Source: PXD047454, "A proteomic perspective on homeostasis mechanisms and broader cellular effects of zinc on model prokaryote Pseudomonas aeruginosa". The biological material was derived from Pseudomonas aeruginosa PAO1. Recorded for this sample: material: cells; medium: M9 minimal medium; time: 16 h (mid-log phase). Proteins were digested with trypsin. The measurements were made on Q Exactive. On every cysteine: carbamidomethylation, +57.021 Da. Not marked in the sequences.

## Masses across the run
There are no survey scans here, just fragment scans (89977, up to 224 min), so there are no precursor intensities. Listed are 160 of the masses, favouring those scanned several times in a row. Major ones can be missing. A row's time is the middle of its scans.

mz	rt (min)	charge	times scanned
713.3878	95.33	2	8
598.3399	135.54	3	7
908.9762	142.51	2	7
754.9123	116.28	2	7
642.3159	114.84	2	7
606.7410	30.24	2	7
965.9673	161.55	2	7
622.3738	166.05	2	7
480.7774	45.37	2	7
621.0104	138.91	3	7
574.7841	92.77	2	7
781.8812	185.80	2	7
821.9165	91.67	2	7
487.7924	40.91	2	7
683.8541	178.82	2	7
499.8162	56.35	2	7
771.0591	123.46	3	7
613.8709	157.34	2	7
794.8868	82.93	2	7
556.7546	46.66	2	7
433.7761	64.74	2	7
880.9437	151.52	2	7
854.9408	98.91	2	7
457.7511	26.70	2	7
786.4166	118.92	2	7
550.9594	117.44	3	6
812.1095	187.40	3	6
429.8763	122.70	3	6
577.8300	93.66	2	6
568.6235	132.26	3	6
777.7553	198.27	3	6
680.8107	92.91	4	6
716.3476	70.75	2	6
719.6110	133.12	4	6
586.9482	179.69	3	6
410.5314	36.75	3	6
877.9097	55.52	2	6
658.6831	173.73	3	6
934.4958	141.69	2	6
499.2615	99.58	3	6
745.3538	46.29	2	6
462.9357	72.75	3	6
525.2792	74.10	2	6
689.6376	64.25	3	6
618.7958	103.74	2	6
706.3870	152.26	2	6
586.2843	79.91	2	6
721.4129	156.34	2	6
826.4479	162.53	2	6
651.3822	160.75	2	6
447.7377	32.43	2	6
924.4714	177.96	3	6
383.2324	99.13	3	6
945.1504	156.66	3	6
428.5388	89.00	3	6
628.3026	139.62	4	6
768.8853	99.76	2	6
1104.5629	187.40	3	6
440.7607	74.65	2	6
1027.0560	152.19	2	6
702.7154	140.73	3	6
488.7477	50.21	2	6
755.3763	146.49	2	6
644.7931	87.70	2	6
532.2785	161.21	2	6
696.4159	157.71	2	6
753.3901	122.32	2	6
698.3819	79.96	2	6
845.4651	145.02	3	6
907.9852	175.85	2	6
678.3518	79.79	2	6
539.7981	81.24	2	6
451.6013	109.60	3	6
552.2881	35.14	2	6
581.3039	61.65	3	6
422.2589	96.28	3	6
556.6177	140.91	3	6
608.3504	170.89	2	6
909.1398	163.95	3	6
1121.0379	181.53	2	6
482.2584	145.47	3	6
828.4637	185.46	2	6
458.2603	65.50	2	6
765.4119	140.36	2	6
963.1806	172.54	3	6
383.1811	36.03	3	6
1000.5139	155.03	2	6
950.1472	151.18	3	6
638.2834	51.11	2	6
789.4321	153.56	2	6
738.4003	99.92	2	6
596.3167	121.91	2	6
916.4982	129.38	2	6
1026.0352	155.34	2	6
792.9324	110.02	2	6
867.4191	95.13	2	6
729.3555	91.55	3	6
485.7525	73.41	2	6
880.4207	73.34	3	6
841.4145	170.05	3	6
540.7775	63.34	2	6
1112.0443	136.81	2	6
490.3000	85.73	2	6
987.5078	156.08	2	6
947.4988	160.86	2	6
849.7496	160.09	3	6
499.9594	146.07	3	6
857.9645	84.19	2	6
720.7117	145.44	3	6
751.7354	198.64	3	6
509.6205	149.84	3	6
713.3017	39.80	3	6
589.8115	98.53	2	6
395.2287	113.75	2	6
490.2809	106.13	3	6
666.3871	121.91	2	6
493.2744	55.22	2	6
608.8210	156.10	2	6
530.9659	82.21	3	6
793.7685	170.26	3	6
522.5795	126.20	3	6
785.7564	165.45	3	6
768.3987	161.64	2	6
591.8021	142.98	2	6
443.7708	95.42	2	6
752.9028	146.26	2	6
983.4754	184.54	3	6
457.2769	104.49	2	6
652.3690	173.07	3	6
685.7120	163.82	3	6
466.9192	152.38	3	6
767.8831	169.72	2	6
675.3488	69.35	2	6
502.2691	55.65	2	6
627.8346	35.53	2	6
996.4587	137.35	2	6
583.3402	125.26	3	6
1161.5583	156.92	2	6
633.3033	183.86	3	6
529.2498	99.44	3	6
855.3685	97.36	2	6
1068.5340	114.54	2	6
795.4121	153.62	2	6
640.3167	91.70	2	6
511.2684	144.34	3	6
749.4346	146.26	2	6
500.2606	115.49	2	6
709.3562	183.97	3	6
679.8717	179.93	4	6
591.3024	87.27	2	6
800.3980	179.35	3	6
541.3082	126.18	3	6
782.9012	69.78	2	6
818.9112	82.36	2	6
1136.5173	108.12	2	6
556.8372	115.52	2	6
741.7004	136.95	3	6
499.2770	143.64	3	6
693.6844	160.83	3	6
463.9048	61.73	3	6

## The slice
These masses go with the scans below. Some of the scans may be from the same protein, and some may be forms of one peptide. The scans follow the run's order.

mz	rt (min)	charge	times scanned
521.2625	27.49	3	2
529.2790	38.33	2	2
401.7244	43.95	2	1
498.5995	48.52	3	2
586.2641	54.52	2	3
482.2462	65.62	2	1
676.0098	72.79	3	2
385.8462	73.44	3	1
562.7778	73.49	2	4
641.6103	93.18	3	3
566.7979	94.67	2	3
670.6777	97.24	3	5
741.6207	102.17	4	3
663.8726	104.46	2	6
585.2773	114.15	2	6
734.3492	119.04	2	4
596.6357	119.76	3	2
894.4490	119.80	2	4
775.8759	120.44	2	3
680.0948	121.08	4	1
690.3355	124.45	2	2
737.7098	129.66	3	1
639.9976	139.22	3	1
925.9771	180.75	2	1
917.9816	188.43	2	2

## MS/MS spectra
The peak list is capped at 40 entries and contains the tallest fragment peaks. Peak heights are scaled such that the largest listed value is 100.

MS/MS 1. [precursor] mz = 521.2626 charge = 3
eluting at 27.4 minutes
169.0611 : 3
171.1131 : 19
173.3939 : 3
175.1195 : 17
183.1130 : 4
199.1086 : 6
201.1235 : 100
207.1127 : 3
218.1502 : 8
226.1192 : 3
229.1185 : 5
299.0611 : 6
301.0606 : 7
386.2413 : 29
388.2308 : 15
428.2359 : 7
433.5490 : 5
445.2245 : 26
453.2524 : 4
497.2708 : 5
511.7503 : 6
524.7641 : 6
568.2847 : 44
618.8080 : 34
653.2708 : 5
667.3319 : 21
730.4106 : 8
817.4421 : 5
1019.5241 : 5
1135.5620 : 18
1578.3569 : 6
Top candidate: DLPTSGSSSSKEPAAK
Estimated confidence: secure, 99%
Source protein: DNA topoisomerase 1 (topA, Q9HZJ5)
Matched peaks: [(171.1131, "int PT-CO"), (199.1086, "int PT"), (201.1235, "a2"), (218.1502, "y2"), (229.1185, "b2"), (386.2413, "y4"), (445.2245, "y14(3+)"), (497.2708, "y5-H2O"), (524.7641, "y11(2+)"), (568.2847, "y12(2+)"), (618.8080, "y13(2+)"), (667.3319, "y14(2+)"), (730.4106, "y7"), (817.4421, "y8"), (1135.5620, "y12")]

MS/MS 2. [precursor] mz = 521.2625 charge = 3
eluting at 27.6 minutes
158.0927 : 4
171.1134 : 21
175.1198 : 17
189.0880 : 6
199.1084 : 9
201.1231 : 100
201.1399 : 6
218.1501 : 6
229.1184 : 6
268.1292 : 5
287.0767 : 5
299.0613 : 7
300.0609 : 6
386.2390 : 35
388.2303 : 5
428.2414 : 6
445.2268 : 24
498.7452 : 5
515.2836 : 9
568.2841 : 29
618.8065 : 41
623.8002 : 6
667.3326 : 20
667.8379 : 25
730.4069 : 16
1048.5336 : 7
The same precursor as scan 1 and at about the same time. Shared peaks include scan 1's b2, y2, y4, y7, y12(2+), y13(2+), y14(2+) and y14(3+).
Top candidate: DLPTSGSSSSKEPAAK
Estimated confidence: secure, 99%
Source protein: DNA topoisomerase 1 (topA, Q9HZJ5)
Matched peaks: [(171.1134, "int PT-CO"), (189.0880, "int TS"), (199.1084, "int PT"), (201.1231, "a2"), (218.1501, "y2"), (229.1184, "b2"), (386.2390, "y4"), (445.2268, "y14(3+)"), (515.2836, "y5"), (568.2841, "y12(2+)"), (618.8065, "y13(2+)"), (667.3326, "y14(2+)"), (667.8379, "y14(2+) 13C"), (730.4069, "y7"), (1048.5336, "y11")]

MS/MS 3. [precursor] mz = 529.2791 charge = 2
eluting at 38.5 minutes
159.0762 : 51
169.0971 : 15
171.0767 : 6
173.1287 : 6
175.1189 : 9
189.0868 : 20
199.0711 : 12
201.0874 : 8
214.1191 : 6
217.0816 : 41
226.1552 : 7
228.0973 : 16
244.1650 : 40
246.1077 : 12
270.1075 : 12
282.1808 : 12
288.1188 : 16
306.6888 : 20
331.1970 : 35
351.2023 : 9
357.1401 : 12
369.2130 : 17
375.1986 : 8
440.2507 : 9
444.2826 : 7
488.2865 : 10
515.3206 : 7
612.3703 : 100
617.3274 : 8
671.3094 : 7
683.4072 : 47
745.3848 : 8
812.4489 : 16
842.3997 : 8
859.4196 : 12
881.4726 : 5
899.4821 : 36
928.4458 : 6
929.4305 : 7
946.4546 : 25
Top candidate: SASEAPALSPK
Estimated confidence: secure, 99%
Source protein: DNA topoisomerase 1 (topA, Q9HZJ5)
Matched peaks: [(159.0762, "b2"), (169.0971, "int AP"), (189.0868, "int SE-CO"), (199.0711, "int SE-H2O"), (201.0874, "int EA"), (217.0816, "int SE"), (226.1552, "y2-H2O"), (228.0973, "b3-H2O"), (244.1650, "y2"), (246.1077, "b3"), (270.1075, "int ASE-H2O"), (282.1808, "int PAL"), (288.1188, "int ASE"), (306.6888, "y6(2+)"), (331.1970, "y3"), (357.1401, "b4-H2O"), (369.2130, "int PALS"), (444.2826, "y4"), (515.3206, "y5"), (612.3703, "y6"), (683.4072, "y7"), (812.4489, "y8"), (881.4726, "y9-H2O"), (899.4821, "y9")]
Apparently also in the isolation window: ISNQELAER/2 at m/z 530.28, with y1 175.1189, y3 375.1986, y5 617.3274, y6 745.3848, y7 859.4196, y8 946.4546

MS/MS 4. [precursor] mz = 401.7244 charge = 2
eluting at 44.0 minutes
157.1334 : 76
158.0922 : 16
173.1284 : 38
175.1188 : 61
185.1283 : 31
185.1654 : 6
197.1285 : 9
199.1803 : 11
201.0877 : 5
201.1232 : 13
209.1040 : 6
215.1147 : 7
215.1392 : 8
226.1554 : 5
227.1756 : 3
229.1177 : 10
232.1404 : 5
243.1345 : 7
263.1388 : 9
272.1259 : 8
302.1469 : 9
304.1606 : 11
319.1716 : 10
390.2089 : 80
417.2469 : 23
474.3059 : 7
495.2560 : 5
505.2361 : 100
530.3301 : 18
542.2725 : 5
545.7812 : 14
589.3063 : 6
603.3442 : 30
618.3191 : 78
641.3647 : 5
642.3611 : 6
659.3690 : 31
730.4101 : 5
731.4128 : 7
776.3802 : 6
Top candidate: ALIDASGR
Estimated confidence: secure, 99%
Source protein: Ribulose-phosphate 3-epimerase (rpe, Q9I5T1)
Matched peaks: [(157.1334, "a2"), (158.0922, "y1-NH3"), (175.1188, "y1"), (185.1283, "b2"), (199.1803, "int LI-CO"), (201.1232, "int ID-CO"), (215.1147, "y2-NH3"), (227.1756, "int LI"), (229.1177, "int ID"), (232.1404, "y2"), (302.1469, "y3-NH3"), (319.1716, "y3"), (390.2089, "y4"), (505.2361, "y5"), (618.3191, "y6")]

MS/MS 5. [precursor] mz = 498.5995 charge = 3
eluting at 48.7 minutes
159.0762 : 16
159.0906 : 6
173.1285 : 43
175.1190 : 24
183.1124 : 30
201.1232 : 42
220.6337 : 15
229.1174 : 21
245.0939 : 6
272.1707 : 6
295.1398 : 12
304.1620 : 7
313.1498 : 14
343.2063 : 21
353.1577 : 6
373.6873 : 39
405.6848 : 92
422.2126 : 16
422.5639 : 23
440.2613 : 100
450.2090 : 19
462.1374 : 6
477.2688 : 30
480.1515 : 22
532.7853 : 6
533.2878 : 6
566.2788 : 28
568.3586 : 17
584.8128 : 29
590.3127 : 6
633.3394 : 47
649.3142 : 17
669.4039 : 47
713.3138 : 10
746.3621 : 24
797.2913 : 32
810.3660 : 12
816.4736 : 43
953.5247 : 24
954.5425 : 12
Top candidate: LDPSQHFTKPPAR
Estimated confidence: secure, 99%
Source protein: DNA topoisomerase 1 (topA, Q9HZJ5)
Matched peaks: [(175.1190, "y1"), (201.1232, "a2"), (220.6337, "y4(2+)"), (229.1174, "b2"), (295.1398, "int PSQ-H2O"), (313.1498, "int PSQ"), (343.2063, "y3"), (353.1577, "int SQH"), (422.5639, "y11(3+)"), (440.2613, "y4"), (450.2090, "int PSQH"), (477.2688, "y8(2+)"), (532.7853, "y9-NH3(2+)"), (533.2878, "y9-NH3(2+) 13C"), (568.3586, "y5"), (584.8128, "y10(2+)"), (633.3394, "y11(2+)"), (669.4039, "y6"), (816.4736, "y7"), (953.5247, "y8")]

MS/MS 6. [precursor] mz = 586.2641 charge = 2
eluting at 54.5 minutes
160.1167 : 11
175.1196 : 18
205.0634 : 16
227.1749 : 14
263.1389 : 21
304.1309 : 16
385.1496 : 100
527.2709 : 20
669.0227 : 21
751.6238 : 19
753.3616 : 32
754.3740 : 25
Top candidate: M[Oxidation]GVDPEHGWK
Estimated confidence: probable, 90%
Source protein: DNA topoisomerase 1 (topA, Q9HZJ5)
Matched peaks: [(205.0634, "b2"), (304.1309, "b3"), (527.2709, "y4"), (753.3616, "y6")]

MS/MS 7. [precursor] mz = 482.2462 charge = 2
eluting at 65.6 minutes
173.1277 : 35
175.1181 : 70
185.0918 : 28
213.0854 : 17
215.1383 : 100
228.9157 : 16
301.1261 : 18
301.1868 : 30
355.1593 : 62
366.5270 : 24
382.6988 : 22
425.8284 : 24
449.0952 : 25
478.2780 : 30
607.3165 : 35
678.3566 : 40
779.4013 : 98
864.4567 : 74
Top candidate: SPTAEGVFR
Estimated confidence: secure, 99%
Source protein: protein-tyrosine-phosphatase (ptpA, Q9HZM6)
Matched peaks: [(175.1181, "y1"), (185.0918, "b2"), (478.2780, "y4"), (607.3165, "y5"), (678.3566, "y6"), (779.4013, "y7")]

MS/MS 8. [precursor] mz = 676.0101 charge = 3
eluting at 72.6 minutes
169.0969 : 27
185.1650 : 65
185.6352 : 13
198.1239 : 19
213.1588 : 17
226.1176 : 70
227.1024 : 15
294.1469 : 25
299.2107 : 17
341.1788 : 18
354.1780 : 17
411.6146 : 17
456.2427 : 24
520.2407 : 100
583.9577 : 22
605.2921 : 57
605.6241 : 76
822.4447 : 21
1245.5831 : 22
Top candidate: VLPQQSKPGEDDVLPEM[Oxidation]K
Estimated confidence: uncertain, 60%
Source protein: DNA topoisomerase 1 (topA, Q9HZJ5), if the peptide is right
Matched peaks: [(185.1650, "a2"), (213.1588, "b2"), (294.1469, "y2"), (354.1780, "int PQQ"), (456.2427, "y4-CH4SO"), (520.2407, "y4"), (605.2921, "y16(3+)"), (605.6241, "y16(3+) 13C"), (1245.5831, "y11")]

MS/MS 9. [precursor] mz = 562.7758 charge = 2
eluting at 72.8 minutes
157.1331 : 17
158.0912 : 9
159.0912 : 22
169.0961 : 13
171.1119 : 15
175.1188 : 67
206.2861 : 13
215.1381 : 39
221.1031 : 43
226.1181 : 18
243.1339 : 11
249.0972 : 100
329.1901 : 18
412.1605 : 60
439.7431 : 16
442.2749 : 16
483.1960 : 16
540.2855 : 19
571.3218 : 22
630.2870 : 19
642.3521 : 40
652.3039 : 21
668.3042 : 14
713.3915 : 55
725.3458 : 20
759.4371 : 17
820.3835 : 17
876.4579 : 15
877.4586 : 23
Top candidate: [Gln->pyro-Glu]-QHYAAELPGR
Estimated confidence: secure, 99%
Source protein: Probable D-serine dehydratase (dsdA, Q9HYN9)
Matched peaks: [(158.0912, "y1-NH3"), (175.1188, "y1"), (215.1381, "int EL-CO"), (221.1031, "a2"), (243.1339, "int EL"), (249.0972, "b2"), (329.1901, "y3"), (412.1605, "b3"), (442.2749, "y4"), (483.1960, "b4"), (571.3218, "y5"), (642.3521, "y6"), (713.3915, "y7"), (876.4579, "y8")]

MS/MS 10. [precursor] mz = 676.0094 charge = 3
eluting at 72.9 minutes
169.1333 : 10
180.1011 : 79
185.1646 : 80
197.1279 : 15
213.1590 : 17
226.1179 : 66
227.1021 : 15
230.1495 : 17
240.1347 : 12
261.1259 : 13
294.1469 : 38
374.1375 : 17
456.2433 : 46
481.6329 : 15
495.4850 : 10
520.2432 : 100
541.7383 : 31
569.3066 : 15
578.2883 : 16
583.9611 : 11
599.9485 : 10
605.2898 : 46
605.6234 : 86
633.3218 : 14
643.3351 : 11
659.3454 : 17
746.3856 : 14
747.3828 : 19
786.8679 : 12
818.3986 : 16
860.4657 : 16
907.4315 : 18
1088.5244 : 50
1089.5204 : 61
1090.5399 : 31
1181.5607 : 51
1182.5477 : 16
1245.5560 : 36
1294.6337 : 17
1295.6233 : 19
Top candidate: VLPQQSKPGEDDVLPEM[Oxidation]K
Estimated confidence: probable, 90%
Source protein: DNA topoisomerase 1 (topA, Q9HZJ5)
Matched peaks: [(185.1646, "a2"), (213.1590, "b2"), (230.1495, "y2-CH4SO"), (294.1469, "y2"), (374.1375, "int PEM[Oxidation]"), (456.2433, "y4-CH4SO"), (520.2432, "y4"), (605.2898, "y16(3+)"), (605.6234, "y16(3+) 13C"), (633.3218, "y5"), (907.4315, "y16(2+)"), (1181.5607, "y11-CH4SO"), (1245.5560, "y11"), (1294.6337, "b12")]

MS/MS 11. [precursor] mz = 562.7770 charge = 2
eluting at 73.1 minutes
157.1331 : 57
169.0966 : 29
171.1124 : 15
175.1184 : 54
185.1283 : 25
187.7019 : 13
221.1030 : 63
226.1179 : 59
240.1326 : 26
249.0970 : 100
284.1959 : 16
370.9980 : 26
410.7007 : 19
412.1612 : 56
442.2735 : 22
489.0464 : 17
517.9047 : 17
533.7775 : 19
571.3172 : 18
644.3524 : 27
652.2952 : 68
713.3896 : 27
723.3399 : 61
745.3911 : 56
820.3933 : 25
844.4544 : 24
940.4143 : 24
The same precursor as scan 9 and at about the same time. Recurring here: scan 9's b2, b3, y1, y4, y5 and y7.
Top candidate: [Gln->pyro-Glu]-QHYAAELPGR
Estimated confidence: secure, 99%
Source protein: Probable D-serine dehydratase (dsdA, Q9HYN9)
Matched peaks: [(175.1184, "y1"), (221.1030, "a2"), (249.0970, "b2"), (412.1612, "b3"), (442.2735, "y4"), (571.3172, "y5"), (713.3896, "y7")]

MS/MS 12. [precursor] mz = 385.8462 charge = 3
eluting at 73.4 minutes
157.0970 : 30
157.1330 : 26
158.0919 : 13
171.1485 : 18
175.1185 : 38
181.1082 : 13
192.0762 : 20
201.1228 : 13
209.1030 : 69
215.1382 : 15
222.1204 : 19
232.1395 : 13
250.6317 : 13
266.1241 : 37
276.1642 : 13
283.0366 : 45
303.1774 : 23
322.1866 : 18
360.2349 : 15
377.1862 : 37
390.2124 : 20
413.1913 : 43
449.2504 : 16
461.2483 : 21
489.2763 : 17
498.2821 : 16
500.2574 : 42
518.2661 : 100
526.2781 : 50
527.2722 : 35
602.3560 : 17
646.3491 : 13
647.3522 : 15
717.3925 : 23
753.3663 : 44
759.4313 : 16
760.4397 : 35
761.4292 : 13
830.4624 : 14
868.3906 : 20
Top candidate: MGVDPEHGWK
Estimated confidence: probable, 90%
Source protein: DNA topoisomerase 1 (topA, Q9HZJ5)
Matched peaks: [(377.1862, "y6(2+)"), (390.2124, "y3"), (527.2722, "y4"), (753.3663, "y6"), (868.3906, "y7")]
Apparently also in the isolation window: AHGFLIGGTAGR/3 at m/z 386.21, with y1 175.1185, b2 209.1030, y2 232.1395, b3 266.1241, y3 303.1774, b4 413.1913, y5 461.2483, y6 518.2661, b5 526.2781

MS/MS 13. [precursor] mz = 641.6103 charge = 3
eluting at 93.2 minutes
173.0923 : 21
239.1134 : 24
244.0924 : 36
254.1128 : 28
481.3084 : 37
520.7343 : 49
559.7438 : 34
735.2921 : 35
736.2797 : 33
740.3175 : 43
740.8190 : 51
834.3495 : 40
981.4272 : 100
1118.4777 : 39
Top candidate: EAAGDPYTHFVDDENSR
Estimated confidence: probable, 90%
Source protein: Probable D-serine dehydratase (dsdA, Q9HYN9)
Matched peaks: [(173.0923, "a2"), (239.1134, "int TH"), (244.0924, "int EN"), (254.1128, "b3-H2O"), (559.7438, "y9(2+)"), (735.2921, "y6"), (740.3175, "y12(2+)"), (740.8190, "y12(2+) 13C"), (834.3495, "y7"), (981.4272, "y8"), (1118.4777, "y9")]

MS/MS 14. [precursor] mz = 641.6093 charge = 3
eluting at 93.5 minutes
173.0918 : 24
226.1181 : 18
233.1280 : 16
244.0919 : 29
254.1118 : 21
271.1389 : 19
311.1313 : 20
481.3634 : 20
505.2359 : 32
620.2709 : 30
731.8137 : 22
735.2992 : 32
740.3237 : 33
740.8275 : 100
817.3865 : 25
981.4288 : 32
The same precursor as scan 13 and at about the same time. Recurring here: scan 13's y6, y8 and y12(2+).
Top candidate: EAAGDPYTHFVDDENSR
Estimated confidence: probable, 90%
Source protein: Probable D-serine dehydratase (dsdA, Q9HYN9)
Matched peaks: [(173.0918, "a2"), (244.0919, "int EN"), (254.1118, "b3-H2O"), (311.1313, "b4-H2O"), (505.2359, "y4"), (620.2709, "y5"), (731.8137, "y12-NH3(2+)"), (735.2992, "y6"), (740.3237, "y12(2+)"), (981.4288, "y8")]

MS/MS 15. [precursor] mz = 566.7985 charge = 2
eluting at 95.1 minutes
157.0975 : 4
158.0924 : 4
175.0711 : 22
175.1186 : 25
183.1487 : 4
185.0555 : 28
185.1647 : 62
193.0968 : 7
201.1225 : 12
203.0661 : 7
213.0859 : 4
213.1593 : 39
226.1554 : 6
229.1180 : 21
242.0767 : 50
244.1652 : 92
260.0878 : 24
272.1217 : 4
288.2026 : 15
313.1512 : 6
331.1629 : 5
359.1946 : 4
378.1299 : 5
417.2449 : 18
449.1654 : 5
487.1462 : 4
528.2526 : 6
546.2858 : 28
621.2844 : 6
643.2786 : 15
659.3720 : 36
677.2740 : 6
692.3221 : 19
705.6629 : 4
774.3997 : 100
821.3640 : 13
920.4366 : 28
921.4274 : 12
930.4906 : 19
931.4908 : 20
Top candidate: IVVEAFDDPK
Estimated confidence: secure, 99%
Source protein: CreA protein (PA4564, Q9HVM0)
Matched peaks: [(185.1647, "a2"), (201.1225, "int VE-CO"), (213.0859, "int DP"), (213.1593, "b2"), (226.1554, "y2-H2O"), (229.1180, "int VE"), (244.1652, "y2"), (359.1946, "y3"), (378.1299, "int FDD"), (449.1654, "int AFDD"), (621.2844, "y5"), (659.3720, "b6"), (692.3221, "y6"), (774.3997, "b7"), (821.3640, "y7"), (920.4366, "y8")]
Apparently also in the isolation window: DSGVDLEEIR/2 at m/z 566.78, with y1 175.1186, b2 203.0661, b3 260.0878, y2 288.2026, y3 417.2449, y4 546.2858, y8 930.4906

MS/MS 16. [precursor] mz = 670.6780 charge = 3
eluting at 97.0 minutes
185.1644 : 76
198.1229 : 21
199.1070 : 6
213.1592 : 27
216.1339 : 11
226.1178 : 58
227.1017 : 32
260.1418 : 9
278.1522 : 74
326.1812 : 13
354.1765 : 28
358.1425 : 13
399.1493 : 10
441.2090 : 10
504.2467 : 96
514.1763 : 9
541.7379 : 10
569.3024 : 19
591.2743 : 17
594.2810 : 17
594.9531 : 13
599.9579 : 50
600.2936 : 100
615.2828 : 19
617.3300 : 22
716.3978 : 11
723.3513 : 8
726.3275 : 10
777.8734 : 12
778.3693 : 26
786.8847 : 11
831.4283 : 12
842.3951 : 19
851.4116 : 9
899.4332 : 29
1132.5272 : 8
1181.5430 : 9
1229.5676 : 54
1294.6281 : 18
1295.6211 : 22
Relative to scan 10, the neutral mass is about 15.99 Da lighter. The peaks in common include that scan's b2 and b12. Shifted by that mass, divided by the ion's charge: that scan's y2 to 278.1522, y4 to 504.2467, y5 to 617.3300, y11 to 1229.5676, y16(2+) to 899.4332.
Top candidate: VLPQQSKPGEDDVLPEMK
Estimated confidence: secure, 99%
Source protein: DNA topoisomerase 1 (topA, Q9HZJ5)
Matched peaks: [(185.1644, "a2"), (198.1229, "int PQ-CO"), (199.1070, "int PE-CO"), (213.1592, "b2"), (216.1339, "int SK"), (226.1178, "int PQ"), (227.1017, "int PE"), (260.1418, "y2-H2O"), (278.1522, "y2"), (354.1765, "int PQQ"), (358.1425, "int PEM"), (399.1493, "int PGED"), (441.2090, "int PQQS"), (504.2467, "y4"), (514.1763, "int PGEDD"), (569.3024, "int PQQSK"), (599.9579, "y16(3+)"), (600.2936, "y16(3+) 13C"), (615.2828, "y11(2+)"), (617.3300, "y5"), (716.3978, "y6"), (777.8734, "y14-H2O(2+)"), (778.3693, "y14-NH3(2+)"), (786.8847, "y14(2+)"), (831.4283, "y7"), (842.3951, "y15-NH3(2+)"), (899.4332, "y16(2+)"), (1229.5676, "y11"), (1294.6281, "b12"), (1295.6211, "b12 13C")]

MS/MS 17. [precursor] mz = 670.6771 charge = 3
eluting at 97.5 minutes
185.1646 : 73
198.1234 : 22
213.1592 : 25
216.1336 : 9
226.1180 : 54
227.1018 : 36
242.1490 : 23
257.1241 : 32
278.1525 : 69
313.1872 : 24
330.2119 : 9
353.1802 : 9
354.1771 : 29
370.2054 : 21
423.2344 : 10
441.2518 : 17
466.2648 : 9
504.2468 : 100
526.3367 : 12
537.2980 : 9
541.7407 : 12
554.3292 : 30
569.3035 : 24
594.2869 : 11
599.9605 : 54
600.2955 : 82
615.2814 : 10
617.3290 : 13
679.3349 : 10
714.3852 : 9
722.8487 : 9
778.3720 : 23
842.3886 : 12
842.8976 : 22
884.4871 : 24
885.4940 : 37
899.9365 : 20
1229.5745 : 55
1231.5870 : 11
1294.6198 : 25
The same precursor as scan 16. Recurring here: scan 16's b2, b12, y2, y4, y5, y11, y11(2+) and y16(3+).
Top candidate: VLPQQSKPGEDDVLPEMK
Estimated confidence: probable, 90%
Source protein: DNA topoisomerase 1 (topA, Q9HZJ5)
Matched peaks: [(185.1646, "a2"), (198.1234, "int PQ-CO"), (213.1592, "b2"), (216.1336, "int SK"), (226.1180, "int PQ"), (227.1018, "int PE"), (257.1241, "int QQ"), (278.1525, "y2"), (313.1872, "int SKP"), (354.1771, "int PQQ"), (370.2054, "int SKPG"), (504.2468, "y4"), (569.3035, "int PQQSK"), (599.9605, "y16(3+)"), (600.2955, "y5-NH3"), (615.2814, "y11(2+)"), (617.3290, "y5"), (679.3349, "y12(2+)"), (722.8487, "y13(2+)"), (778.3720, "y14-NH3(2+)"), (842.3886, "y15-NH3(2+)"), (842.8976, "y15-NH3(2+) 13C"), (1229.5745, "y11"), (1294.6198, "b12")]

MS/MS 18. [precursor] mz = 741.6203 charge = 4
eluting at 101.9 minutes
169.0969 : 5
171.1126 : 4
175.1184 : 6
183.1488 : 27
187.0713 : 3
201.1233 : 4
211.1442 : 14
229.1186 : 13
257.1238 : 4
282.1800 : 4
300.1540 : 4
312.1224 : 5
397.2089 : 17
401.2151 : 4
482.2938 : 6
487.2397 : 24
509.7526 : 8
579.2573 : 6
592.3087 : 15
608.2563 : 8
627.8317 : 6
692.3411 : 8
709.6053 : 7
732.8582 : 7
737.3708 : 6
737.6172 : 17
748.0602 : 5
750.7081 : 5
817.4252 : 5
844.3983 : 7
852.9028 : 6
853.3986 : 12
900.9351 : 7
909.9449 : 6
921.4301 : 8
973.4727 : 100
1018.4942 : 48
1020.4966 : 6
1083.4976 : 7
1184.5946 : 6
Top candidate: EGAQEAHEAIRPSDVNLKPTQLSGMER
Estimated confidence: probable, 90%
Source protein: DNA topoisomerase 1 (topA, Q9HZJ5)
Matched peaks: [(175.1184, "y1"), (187.0713, "b2"), (201.1233, "int LS"), (257.1238, "int GAQ"), (509.7526, "y9(2+)"), (579.2573, "y5"), (692.3411, "y6"), (737.3708, "precursor-NH3(4+)"), (737.6172, "precursor-NH3(4+) 13C"), (844.3983, "b16-NH3(2+)"), (852.9028, "b16(2+)"), (853.3986, "b16(2+) 13C"), (900.9351, "b17-NH3(2+)"), (921.4301, "y8"), (973.4727, "b18(2+)"), (1018.4942, "y9"), (1184.5946, "b22-NH3(2+)")]

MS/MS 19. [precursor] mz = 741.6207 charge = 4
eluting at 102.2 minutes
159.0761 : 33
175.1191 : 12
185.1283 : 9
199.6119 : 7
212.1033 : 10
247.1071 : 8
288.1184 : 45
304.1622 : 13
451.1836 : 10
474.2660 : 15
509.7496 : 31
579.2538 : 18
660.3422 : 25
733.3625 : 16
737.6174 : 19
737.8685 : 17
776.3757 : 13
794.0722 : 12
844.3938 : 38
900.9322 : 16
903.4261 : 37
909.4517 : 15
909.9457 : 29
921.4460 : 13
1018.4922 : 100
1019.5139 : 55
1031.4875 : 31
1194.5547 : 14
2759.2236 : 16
Same precursor as scan 18 and at about the same time. Shared peaks include that scan's y1, y5, y8, y9 and y9(2+).
Top candidate: EGAQEAHEAIRPSDVNLKPTQLSGMER
Estimated confidence: uncertain, 60%
Source protein: DNA topoisomerase 1 (topA, Q9HZJ5), if the peptide is right
Matched peaks: [(159.0761, "a2"), (175.1191, "y1"), (185.1283, "int AI"), (304.1622, "y2"), (509.7496, "y9(2+)"), (579.2538, "y5"), (844.3938, "b16-NH3(2+)"), (900.9322, "b17-NH3(2+)"), (903.4261, "y8-H2O"), (909.4517, "b17(2+)"), (909.9457, "b17(2+) 13C"), (921.4460, "y8"), (1018.4922, "y9")]
Apparently also in the isolation window: SAEYQQDWGLER/2 at m/z 741.33, with b3 288.1184, b4 451.1836, y4 474.2660, y5 660.3422, y8 1031.4875, y9 1194.5547

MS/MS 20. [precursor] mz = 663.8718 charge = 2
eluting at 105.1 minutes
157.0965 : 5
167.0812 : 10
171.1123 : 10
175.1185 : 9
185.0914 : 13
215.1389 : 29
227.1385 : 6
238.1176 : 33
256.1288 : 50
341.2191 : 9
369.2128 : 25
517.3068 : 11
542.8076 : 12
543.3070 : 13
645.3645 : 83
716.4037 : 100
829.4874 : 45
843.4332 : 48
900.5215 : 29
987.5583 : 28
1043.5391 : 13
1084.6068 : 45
Top candidate: LEPSALAGATGIAR
Estimated confidence: secure, 99%
Source protein: Probable D-serine dehydratase (dsdA, Q9HYN9)
Matched peaks: [(157.0965, "int PS-CO"), (167.0812, "int PS-H2O"), (171.1123, "int GI"), (175.1185, "y1"), (185.0914, "int PS"), (215.1389, "a2"), (238.1176, "int PSA-H2O"), (256.1288, "int PSA"), (369.2128, "int PSAL"), (517.3068, "y5"), (542.8076, "y12(2+)"), (543.3070, "y12(2+) 13C"), (645.3645, "y7"), (716.4037, "y8"), (829.4874, "y9"), (900.5215, "y10"), (987.5583, "y11"), (1084.6068, "y12")]

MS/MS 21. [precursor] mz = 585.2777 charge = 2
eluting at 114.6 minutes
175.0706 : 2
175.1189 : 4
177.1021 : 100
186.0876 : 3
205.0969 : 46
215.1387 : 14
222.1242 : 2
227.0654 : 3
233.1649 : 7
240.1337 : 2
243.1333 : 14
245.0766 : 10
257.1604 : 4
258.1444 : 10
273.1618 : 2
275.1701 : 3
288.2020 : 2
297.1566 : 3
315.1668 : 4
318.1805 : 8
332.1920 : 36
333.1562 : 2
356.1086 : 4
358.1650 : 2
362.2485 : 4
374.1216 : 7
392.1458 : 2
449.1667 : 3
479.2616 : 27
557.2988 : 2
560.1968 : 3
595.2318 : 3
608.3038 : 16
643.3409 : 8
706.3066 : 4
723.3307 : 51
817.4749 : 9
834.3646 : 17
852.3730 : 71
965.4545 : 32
Top candidate: GFIEDEFGQK
Estimated confidence: secure, 99%
Source protein: DNA topoisomerase 1 (topA, Q9HZJ5)
Matched peaks: [(177.1021, "a2"), (186.0876, "int GQ"), (205.0969, "b2"), (215.1387, "int IE-CO"), (227.0654, "int ED-H2O"), (243.1333, "int IE"), (245.0766, "int ED"), (257.1604, "y2-H2O"), (258.1444, "y2-NH3"), (275.1701, "y2"), (315.1668, "y3-NH3"), (318.1805, "b3"), (332.1920, "y3"), (333.1562, "int FGQ"), (356.1086, "int EDE-H2O"), (374.1216, "int EDE"), (392.1458, "int DEF"), (449.1667, "int DEFG"), (479.2616, "y4"), (608.3038, "y5"), (706.3066, "y6-NH3"), (723.3307, "y6"), (834.3646, "y7-H2O"), (852.3730, "y7"), (965.4545, "y8")]

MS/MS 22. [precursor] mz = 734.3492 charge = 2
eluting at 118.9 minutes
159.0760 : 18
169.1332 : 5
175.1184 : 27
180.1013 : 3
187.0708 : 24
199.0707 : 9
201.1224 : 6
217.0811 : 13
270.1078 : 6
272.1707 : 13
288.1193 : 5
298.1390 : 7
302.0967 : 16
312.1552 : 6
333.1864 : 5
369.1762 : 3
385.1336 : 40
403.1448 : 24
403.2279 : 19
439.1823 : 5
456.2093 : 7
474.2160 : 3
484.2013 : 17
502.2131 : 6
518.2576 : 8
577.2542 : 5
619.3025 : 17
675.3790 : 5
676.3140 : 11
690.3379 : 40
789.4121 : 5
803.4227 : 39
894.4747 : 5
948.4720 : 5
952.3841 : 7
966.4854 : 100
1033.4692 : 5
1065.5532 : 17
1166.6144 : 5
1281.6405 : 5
Top candidate: DADTVYLATDLDR
Estimated confidence: secure, 99%
Source protein: DNA topoisomerase 1 (topA, Q9HZJ5)
Matched peaks: [(159.0760, "a2"), (175.1184, "y1"), (187.0708, "b2"), (199.0707, "int DT-H2O"), (201.1224, "int TV"), (217.0811, "int DT"), (270.1078, "int ADT-H2O"), (288.1193, "int ADT"), (302.0967, "b3"), (385.1336, "b4-H2O"), (403.1448, "b4"), (403.2279, "y3"), (474.2160, "a5"), (484.2013, "b5-H2O"), (502.2131, "b5"), (518.2576, "y4"), (619.3025, "y5"), (690.3379, "y6"), (803.4227, "y7"), (948.4720, "y8-H2O"), (966.4854, "y8"), (1065.5532, "y9")]

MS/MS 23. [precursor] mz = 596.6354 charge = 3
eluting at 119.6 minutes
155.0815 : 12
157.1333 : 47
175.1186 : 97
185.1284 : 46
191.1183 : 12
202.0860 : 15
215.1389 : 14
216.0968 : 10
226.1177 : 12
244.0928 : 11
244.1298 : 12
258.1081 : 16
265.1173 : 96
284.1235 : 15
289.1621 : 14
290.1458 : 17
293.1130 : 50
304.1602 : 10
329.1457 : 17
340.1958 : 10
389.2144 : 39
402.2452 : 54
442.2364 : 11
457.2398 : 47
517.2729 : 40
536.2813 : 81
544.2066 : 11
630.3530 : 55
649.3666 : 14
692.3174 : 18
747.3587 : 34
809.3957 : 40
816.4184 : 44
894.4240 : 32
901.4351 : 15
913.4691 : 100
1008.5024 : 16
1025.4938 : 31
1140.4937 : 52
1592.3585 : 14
Top candidate: AIQEAFSQPGELDINR
Estimated confidence: secure, 99%
Source protein: DNA topoisomerase 1 (topA, Q9HZJ5)
Matched peaks: [(155.0815, "int PG"), (157.1333, "a2"), (175.1186, "y1"), (185.1284, "b2"), (216.0968, "int SQ"), (226.1177, "int QP"), (258.1081, "int QE"), (284.1235, "int PGE"), (289.1621, "y2"), (329.1457, "int QEA"), (402.2452, "y3"), (457.2398, "y8(2+)"), (517.2729, "y4"), (630.3530, "y5"), (747.3587, "b7"), (816.4184, "y7"), (913.4691, "y8")]
Apparently also in the isolation window: YEIDKDTDCLFVDR/3 at m/z 596.94, with y2 290.1458, b2 293.1130, y3 389.2144, y4 536.2813, y5 649.3666, y6 809.3957, y9 1140.4937

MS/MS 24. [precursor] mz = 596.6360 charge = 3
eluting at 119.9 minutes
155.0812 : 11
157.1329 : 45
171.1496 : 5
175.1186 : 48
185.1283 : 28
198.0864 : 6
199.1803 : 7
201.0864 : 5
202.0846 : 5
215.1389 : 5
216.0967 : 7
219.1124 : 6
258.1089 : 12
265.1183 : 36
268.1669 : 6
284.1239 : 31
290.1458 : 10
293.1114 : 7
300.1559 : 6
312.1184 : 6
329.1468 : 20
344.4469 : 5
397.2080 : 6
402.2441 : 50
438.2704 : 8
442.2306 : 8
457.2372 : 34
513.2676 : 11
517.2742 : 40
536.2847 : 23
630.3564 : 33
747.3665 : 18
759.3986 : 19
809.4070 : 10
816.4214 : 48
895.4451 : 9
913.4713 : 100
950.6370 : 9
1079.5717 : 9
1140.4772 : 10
The same precursor as scan 23 and at about the same time. Recurring here: scan 23's b7, y1, y3, y4, y5, y7, y8 and y8(2+).
Top candidate: AIQEAFSQPGELDINR
Estimated confidence: secure, 99%
Source protein: DNA topoisomerase 1 (topA, Q9HZJ5)
Matched peaks: [(155.0812, "int PG"), (157.1329, "a2"), (175.1186, "y1"), (185.1283, "b2"), (198.0864, "int SQ-H2O"), (201.0864, "int EA"), (216.0967, "int SQ"), (219.1124, "int AF"), (258.1089, "int QE"), (284.1239, "int PGE"), (300.1559, "int GEL"), (329.1468, "int QEA"), (397.2080, "int PGEL"), (402.2441, "y3"), (442.2306, "b4"), (457.2372, "y8(2+)"), (513.2676, "b5"), (517.2742, "y4"), (630.3564, "y5"), (747.3665, "b7"), (759.3986, "y6"), (816.4214, "y7"), (913.4713, "y8")]

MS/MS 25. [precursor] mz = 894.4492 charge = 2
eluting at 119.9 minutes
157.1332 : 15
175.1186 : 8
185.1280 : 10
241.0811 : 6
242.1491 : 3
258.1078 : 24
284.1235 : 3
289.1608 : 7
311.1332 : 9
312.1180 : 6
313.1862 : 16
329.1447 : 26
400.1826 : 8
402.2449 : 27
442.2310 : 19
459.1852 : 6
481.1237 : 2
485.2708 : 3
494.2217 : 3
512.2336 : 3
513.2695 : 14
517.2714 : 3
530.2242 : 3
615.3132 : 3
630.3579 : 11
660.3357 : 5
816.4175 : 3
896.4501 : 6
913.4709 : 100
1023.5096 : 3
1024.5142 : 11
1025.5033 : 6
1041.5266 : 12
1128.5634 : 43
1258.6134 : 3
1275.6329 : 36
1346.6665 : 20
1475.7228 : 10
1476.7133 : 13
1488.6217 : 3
The same neutral mass as scan 23, in a different charge state and at about the same time. The peaks in common include that scan's b2, y1, y2, y3, y4, y5, y7 and y8.
Top candidate: AIQEAFSQPGELDINR
Estimated confidence: secure, 99%
Source protein: DNA topoisomerase 1 (topA, Q9HZJ5)
Matched peaks: [(157.1332, "a2"), (175.1186, "y1"), (185.1280, "b2"), (242.1491, "int IQ"), (258.1078, "int QE"), (284.1235, "int PGE"), (289.1608, "y2"), (311.1332, "int QEA-H2O"), (313.1862, "b3"), (329.1447, "int QEA"), (402.2449, "y3"), (442.2310, "b4"), (485.2708, "a5"), (512.2336, "int PGELD"), (513.2695, "b5"), (517.2714, "y4"), (630.3579, "y5"), (660.3357, "b6"), (816.4175, "y7"), (896.4501, "y8-NH3"), (913.4709, "y8"), (1023.5096, "y9-H2O"), (1024.5142, "y9-NH3"), (1041.5266, "y9"), (1128.5634, "y10"), (1258.6134, "y11-NH3"), (1275.6329, "y11"), (1346.6665, "y12"), (1475.7228, "y13")]

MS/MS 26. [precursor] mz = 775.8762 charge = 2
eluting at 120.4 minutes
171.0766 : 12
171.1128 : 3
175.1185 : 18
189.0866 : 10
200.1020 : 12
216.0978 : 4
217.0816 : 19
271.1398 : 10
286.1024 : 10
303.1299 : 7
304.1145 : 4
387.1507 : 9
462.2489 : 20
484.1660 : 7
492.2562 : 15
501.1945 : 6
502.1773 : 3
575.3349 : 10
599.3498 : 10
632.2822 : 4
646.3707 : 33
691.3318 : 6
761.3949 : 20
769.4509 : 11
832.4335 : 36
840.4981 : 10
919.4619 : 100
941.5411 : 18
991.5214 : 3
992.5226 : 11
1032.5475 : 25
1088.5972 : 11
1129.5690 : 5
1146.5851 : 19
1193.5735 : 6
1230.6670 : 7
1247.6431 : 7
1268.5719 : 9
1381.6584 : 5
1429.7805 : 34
Top candidate: TDSTNLSADAIGMVR
Estimated confidence: secure, 99%
Source protein: DNA topoisomerase 1 (topA, Q9HZJ5)
Matched peaks: [(171.1128, "int IG"), (175.1185, "y1"), (189.0866, "a2"), (216.0978, "int TN"), (217.0816, "b2"), (286.1024, "b3-H2O"), (303.1299, "int STN"), (304.1145, "b3"), (387.1507, "b4-H2O"), (462.2489, "y4"), (501.1945, "b5-H2O"), (502.1773, "b5-NH3"), (575.3349, "y5"), (632.2822, "b6"), (646.3707, "y6"), (761.3949, "y7"), (832.4335, "y8"), (919.4619, "y9"), (1032.5475, "y10"), (1129.5690, "y11-NH3"), (1146.5851, "y11"), (1247.6431, "y12")]

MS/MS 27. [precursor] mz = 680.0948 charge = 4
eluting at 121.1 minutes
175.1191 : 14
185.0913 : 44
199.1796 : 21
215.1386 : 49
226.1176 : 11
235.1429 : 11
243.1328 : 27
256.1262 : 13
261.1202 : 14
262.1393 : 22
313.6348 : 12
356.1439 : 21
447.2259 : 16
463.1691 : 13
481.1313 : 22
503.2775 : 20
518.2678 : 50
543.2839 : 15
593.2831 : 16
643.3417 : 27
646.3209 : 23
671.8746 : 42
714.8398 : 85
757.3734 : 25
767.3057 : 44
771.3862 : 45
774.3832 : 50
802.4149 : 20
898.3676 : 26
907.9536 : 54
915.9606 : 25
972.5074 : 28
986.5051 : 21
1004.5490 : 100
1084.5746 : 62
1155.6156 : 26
Top candidate: EDRPTSSRPSAPFITSTLQQAASNR
Estimated confidence: probable, 90%
Source protein: DNA topoisomerase 1 (topA, Q9HZJ5)
Matched peaks: [(175.1191, "y1"), (256.1262, "int PSA"), (447.2259, "y4"), (518.2678, "y5"), (646.3209, "y6"), (714.8398, "b13(2+)"), (757.3734, "y7-NH3"), (771.3862, "b14(2+)"), (774.3832, "y7"), (915.9606, "b17(2+)"), (972.5074, "b18(2+)")]

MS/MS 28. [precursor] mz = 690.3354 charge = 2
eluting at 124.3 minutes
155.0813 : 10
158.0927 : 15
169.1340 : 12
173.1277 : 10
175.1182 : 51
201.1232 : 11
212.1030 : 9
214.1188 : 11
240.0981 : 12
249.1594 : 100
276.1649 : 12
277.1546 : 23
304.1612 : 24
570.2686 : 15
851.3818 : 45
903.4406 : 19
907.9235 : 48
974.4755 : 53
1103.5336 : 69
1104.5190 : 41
Top candidate: LYEAGYITYMR
Estimated confidence: secure, 99%
Source protein: DNA topoisomerase 1 (topA, Q9HZJ5)
Matched peaks: [(158.0927, "y1-NH3"), (175.1182, "y1"), (249.1594, "a2"), (277.1546, "b2"), (570.2686, "y4"), (903.4406, "y7"), (974.4755, "y8"), (1103.5336, "y9")]

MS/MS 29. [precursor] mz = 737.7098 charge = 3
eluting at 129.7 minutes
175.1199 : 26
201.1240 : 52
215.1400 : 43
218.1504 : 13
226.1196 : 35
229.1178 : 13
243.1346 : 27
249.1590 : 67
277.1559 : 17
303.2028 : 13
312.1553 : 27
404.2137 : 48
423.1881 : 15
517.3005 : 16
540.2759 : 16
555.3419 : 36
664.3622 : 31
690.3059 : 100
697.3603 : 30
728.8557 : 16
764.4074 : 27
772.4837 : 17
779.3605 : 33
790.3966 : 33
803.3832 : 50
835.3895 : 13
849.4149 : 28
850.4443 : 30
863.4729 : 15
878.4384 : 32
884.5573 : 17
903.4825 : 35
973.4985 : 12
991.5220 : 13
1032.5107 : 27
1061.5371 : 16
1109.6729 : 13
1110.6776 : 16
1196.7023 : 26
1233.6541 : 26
Top candidate: no confident match

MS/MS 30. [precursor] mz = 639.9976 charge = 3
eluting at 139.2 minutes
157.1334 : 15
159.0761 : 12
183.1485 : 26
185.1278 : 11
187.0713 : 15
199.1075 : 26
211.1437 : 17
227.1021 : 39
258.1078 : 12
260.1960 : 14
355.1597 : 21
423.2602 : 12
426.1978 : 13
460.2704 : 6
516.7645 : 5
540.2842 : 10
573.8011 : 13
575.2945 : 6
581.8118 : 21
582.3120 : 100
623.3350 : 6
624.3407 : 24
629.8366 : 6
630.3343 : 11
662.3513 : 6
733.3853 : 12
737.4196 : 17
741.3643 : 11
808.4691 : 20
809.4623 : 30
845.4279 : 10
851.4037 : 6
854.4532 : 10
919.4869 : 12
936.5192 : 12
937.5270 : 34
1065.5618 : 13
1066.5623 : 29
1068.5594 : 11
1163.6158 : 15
Top candidate: GEAFKPLNEAQAMAALEK
Estimated confidence: probable, 90%
Source protein: DNA topoisomerase 1 (topA, Q9HZJ5)
Matched peaks: [(159.0761, "a2"), (187.0713, "b2"), (258.1078, "b3"), (460.2704, "y4"), (630.3343, "b6"), (662.3513, "y6"), (733.3853, "y7")]

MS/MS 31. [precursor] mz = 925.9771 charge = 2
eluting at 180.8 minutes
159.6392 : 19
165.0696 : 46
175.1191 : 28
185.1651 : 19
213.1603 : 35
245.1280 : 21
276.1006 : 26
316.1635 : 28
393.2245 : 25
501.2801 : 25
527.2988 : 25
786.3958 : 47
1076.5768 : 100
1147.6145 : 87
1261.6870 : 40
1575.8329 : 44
Top candidate: M[Oxidation]QPFAIAPSILSADFAR
Estimated confidence: probable, 90%
Source protein: Ribulose-phosphate 3-epimerase (rpe, Q9I5T1)
Matched peaks: [(175.1191, "y1"), (245.1280, "int PF"), (276.1006, "b2"), (316.1635, "int PFA"), (393.2245, "y3"), (1076.5768, "y10"), (1147.6145, "y11"), (1575.8329, "y15")]

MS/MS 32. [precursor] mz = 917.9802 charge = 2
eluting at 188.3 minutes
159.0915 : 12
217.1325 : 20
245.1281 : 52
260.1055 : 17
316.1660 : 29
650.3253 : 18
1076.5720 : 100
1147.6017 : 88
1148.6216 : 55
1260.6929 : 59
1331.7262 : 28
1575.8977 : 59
Against scan 31, the neutral mass is about 15.99 Da lighter. Recurring here: scan 31's y10 and y11. Shifted by that mass: that scan's b2 to 260.1055.
Top candidate: MQPFAIAPSILSADFAR
Estimated confidence: probable, 90%
Source protein: Ribulose-phosphate 3-epimerase (rpe, Q9I5T1)
Matched peaks: [(217.1325, "int PF-CO"), (245.1281, "int PF"), (260.1055, "b2"), (316.1660, "int PFA"), (1076.5720, "y10"), (1147.6017, "y11"), (1260.6929, "y12"), (1331.7262, "y13")]

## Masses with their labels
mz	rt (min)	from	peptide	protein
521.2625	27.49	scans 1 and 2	DLPTSGSSSSKEPAAK	topA
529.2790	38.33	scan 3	SASEAPALSPK	topA
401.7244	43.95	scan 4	ALIDASGR	rpe
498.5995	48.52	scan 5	LDPSQHFTKPPAR	topA
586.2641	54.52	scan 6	M[Oxidation]GVDPEHGWK	topA
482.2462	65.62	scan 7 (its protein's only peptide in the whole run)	SPTAEGVFR	ptpA (rests on one peptide)
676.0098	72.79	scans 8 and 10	VLPQQSKPGEDDVLPEM[Oxidation]K	topA
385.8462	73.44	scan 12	MGVDPEHGWK	topA
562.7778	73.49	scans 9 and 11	[Gln->pyro-Glu]-QHYAAELPGR	dsdA
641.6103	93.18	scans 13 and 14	EAAGDPYTHFVDDENSR	dsdA
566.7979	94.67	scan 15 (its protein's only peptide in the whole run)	IVVEAFDDPK	CreA protein (Q9HVM0) (rests on one peptide)
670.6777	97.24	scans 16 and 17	VLPQQSKPGEDDVLPEMK	topA
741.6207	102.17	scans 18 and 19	EGAQEAHEAIRPSDVNLKPTQLSGMER	topA
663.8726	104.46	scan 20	LEPSALAGATGIAR	dsdA
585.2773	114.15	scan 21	GFIEDEFGQK	topA
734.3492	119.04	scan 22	DADTVYLATDLDR	topA
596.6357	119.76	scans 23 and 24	AIQEAFSQPGELDINR	topA
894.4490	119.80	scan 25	AIQEAFSQPGELDINR	topA
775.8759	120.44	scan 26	TDSTNLSADAIGMVR	topA
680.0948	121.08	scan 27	EDRPTSSRPSAPFITSTLQQAASNR	topA
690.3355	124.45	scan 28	LYEAGYITYMR	topA
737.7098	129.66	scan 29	unlabelled	-
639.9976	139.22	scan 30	GEAFKPLNEAQAMAALEK	topA
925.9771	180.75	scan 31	M[Oxidation]QPFAIAPSILSADFAR	rpe
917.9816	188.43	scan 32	MQPFAIAPSILSADFAR	rpe

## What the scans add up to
- Scans 1, 2, 3, 5, 6, 10, 12, 16, 17, 18, 21, 22, 23, 24, 25, 26, 27, 28 and 30: 13 peptides of DNA topoisomerase 1 (topA, Q9HZJ5). These scans cover residues 36-51, 55-65, 76-85, 107-119, 151-166, 248-265, 277-301, 316-351, 364-390, 442-459 and 469-481 of its 868 residues. Scans 8 and 19 may belong here too.
- Scans 4, 31 and 32: 2 peptides of Ribulose-phosphate 3-epimerase (rpe, Q9I5T1). These scans cover residues 1-17 and 163-170 of its 224 residues.
- Scans 9, 11, 13, 14 and 20: 3 peptides of Probable D-serine dehydratase (dsdA, Q9HYN9). These scans cover residues 94-103, 227-243 and 384-397 of its 448 residues.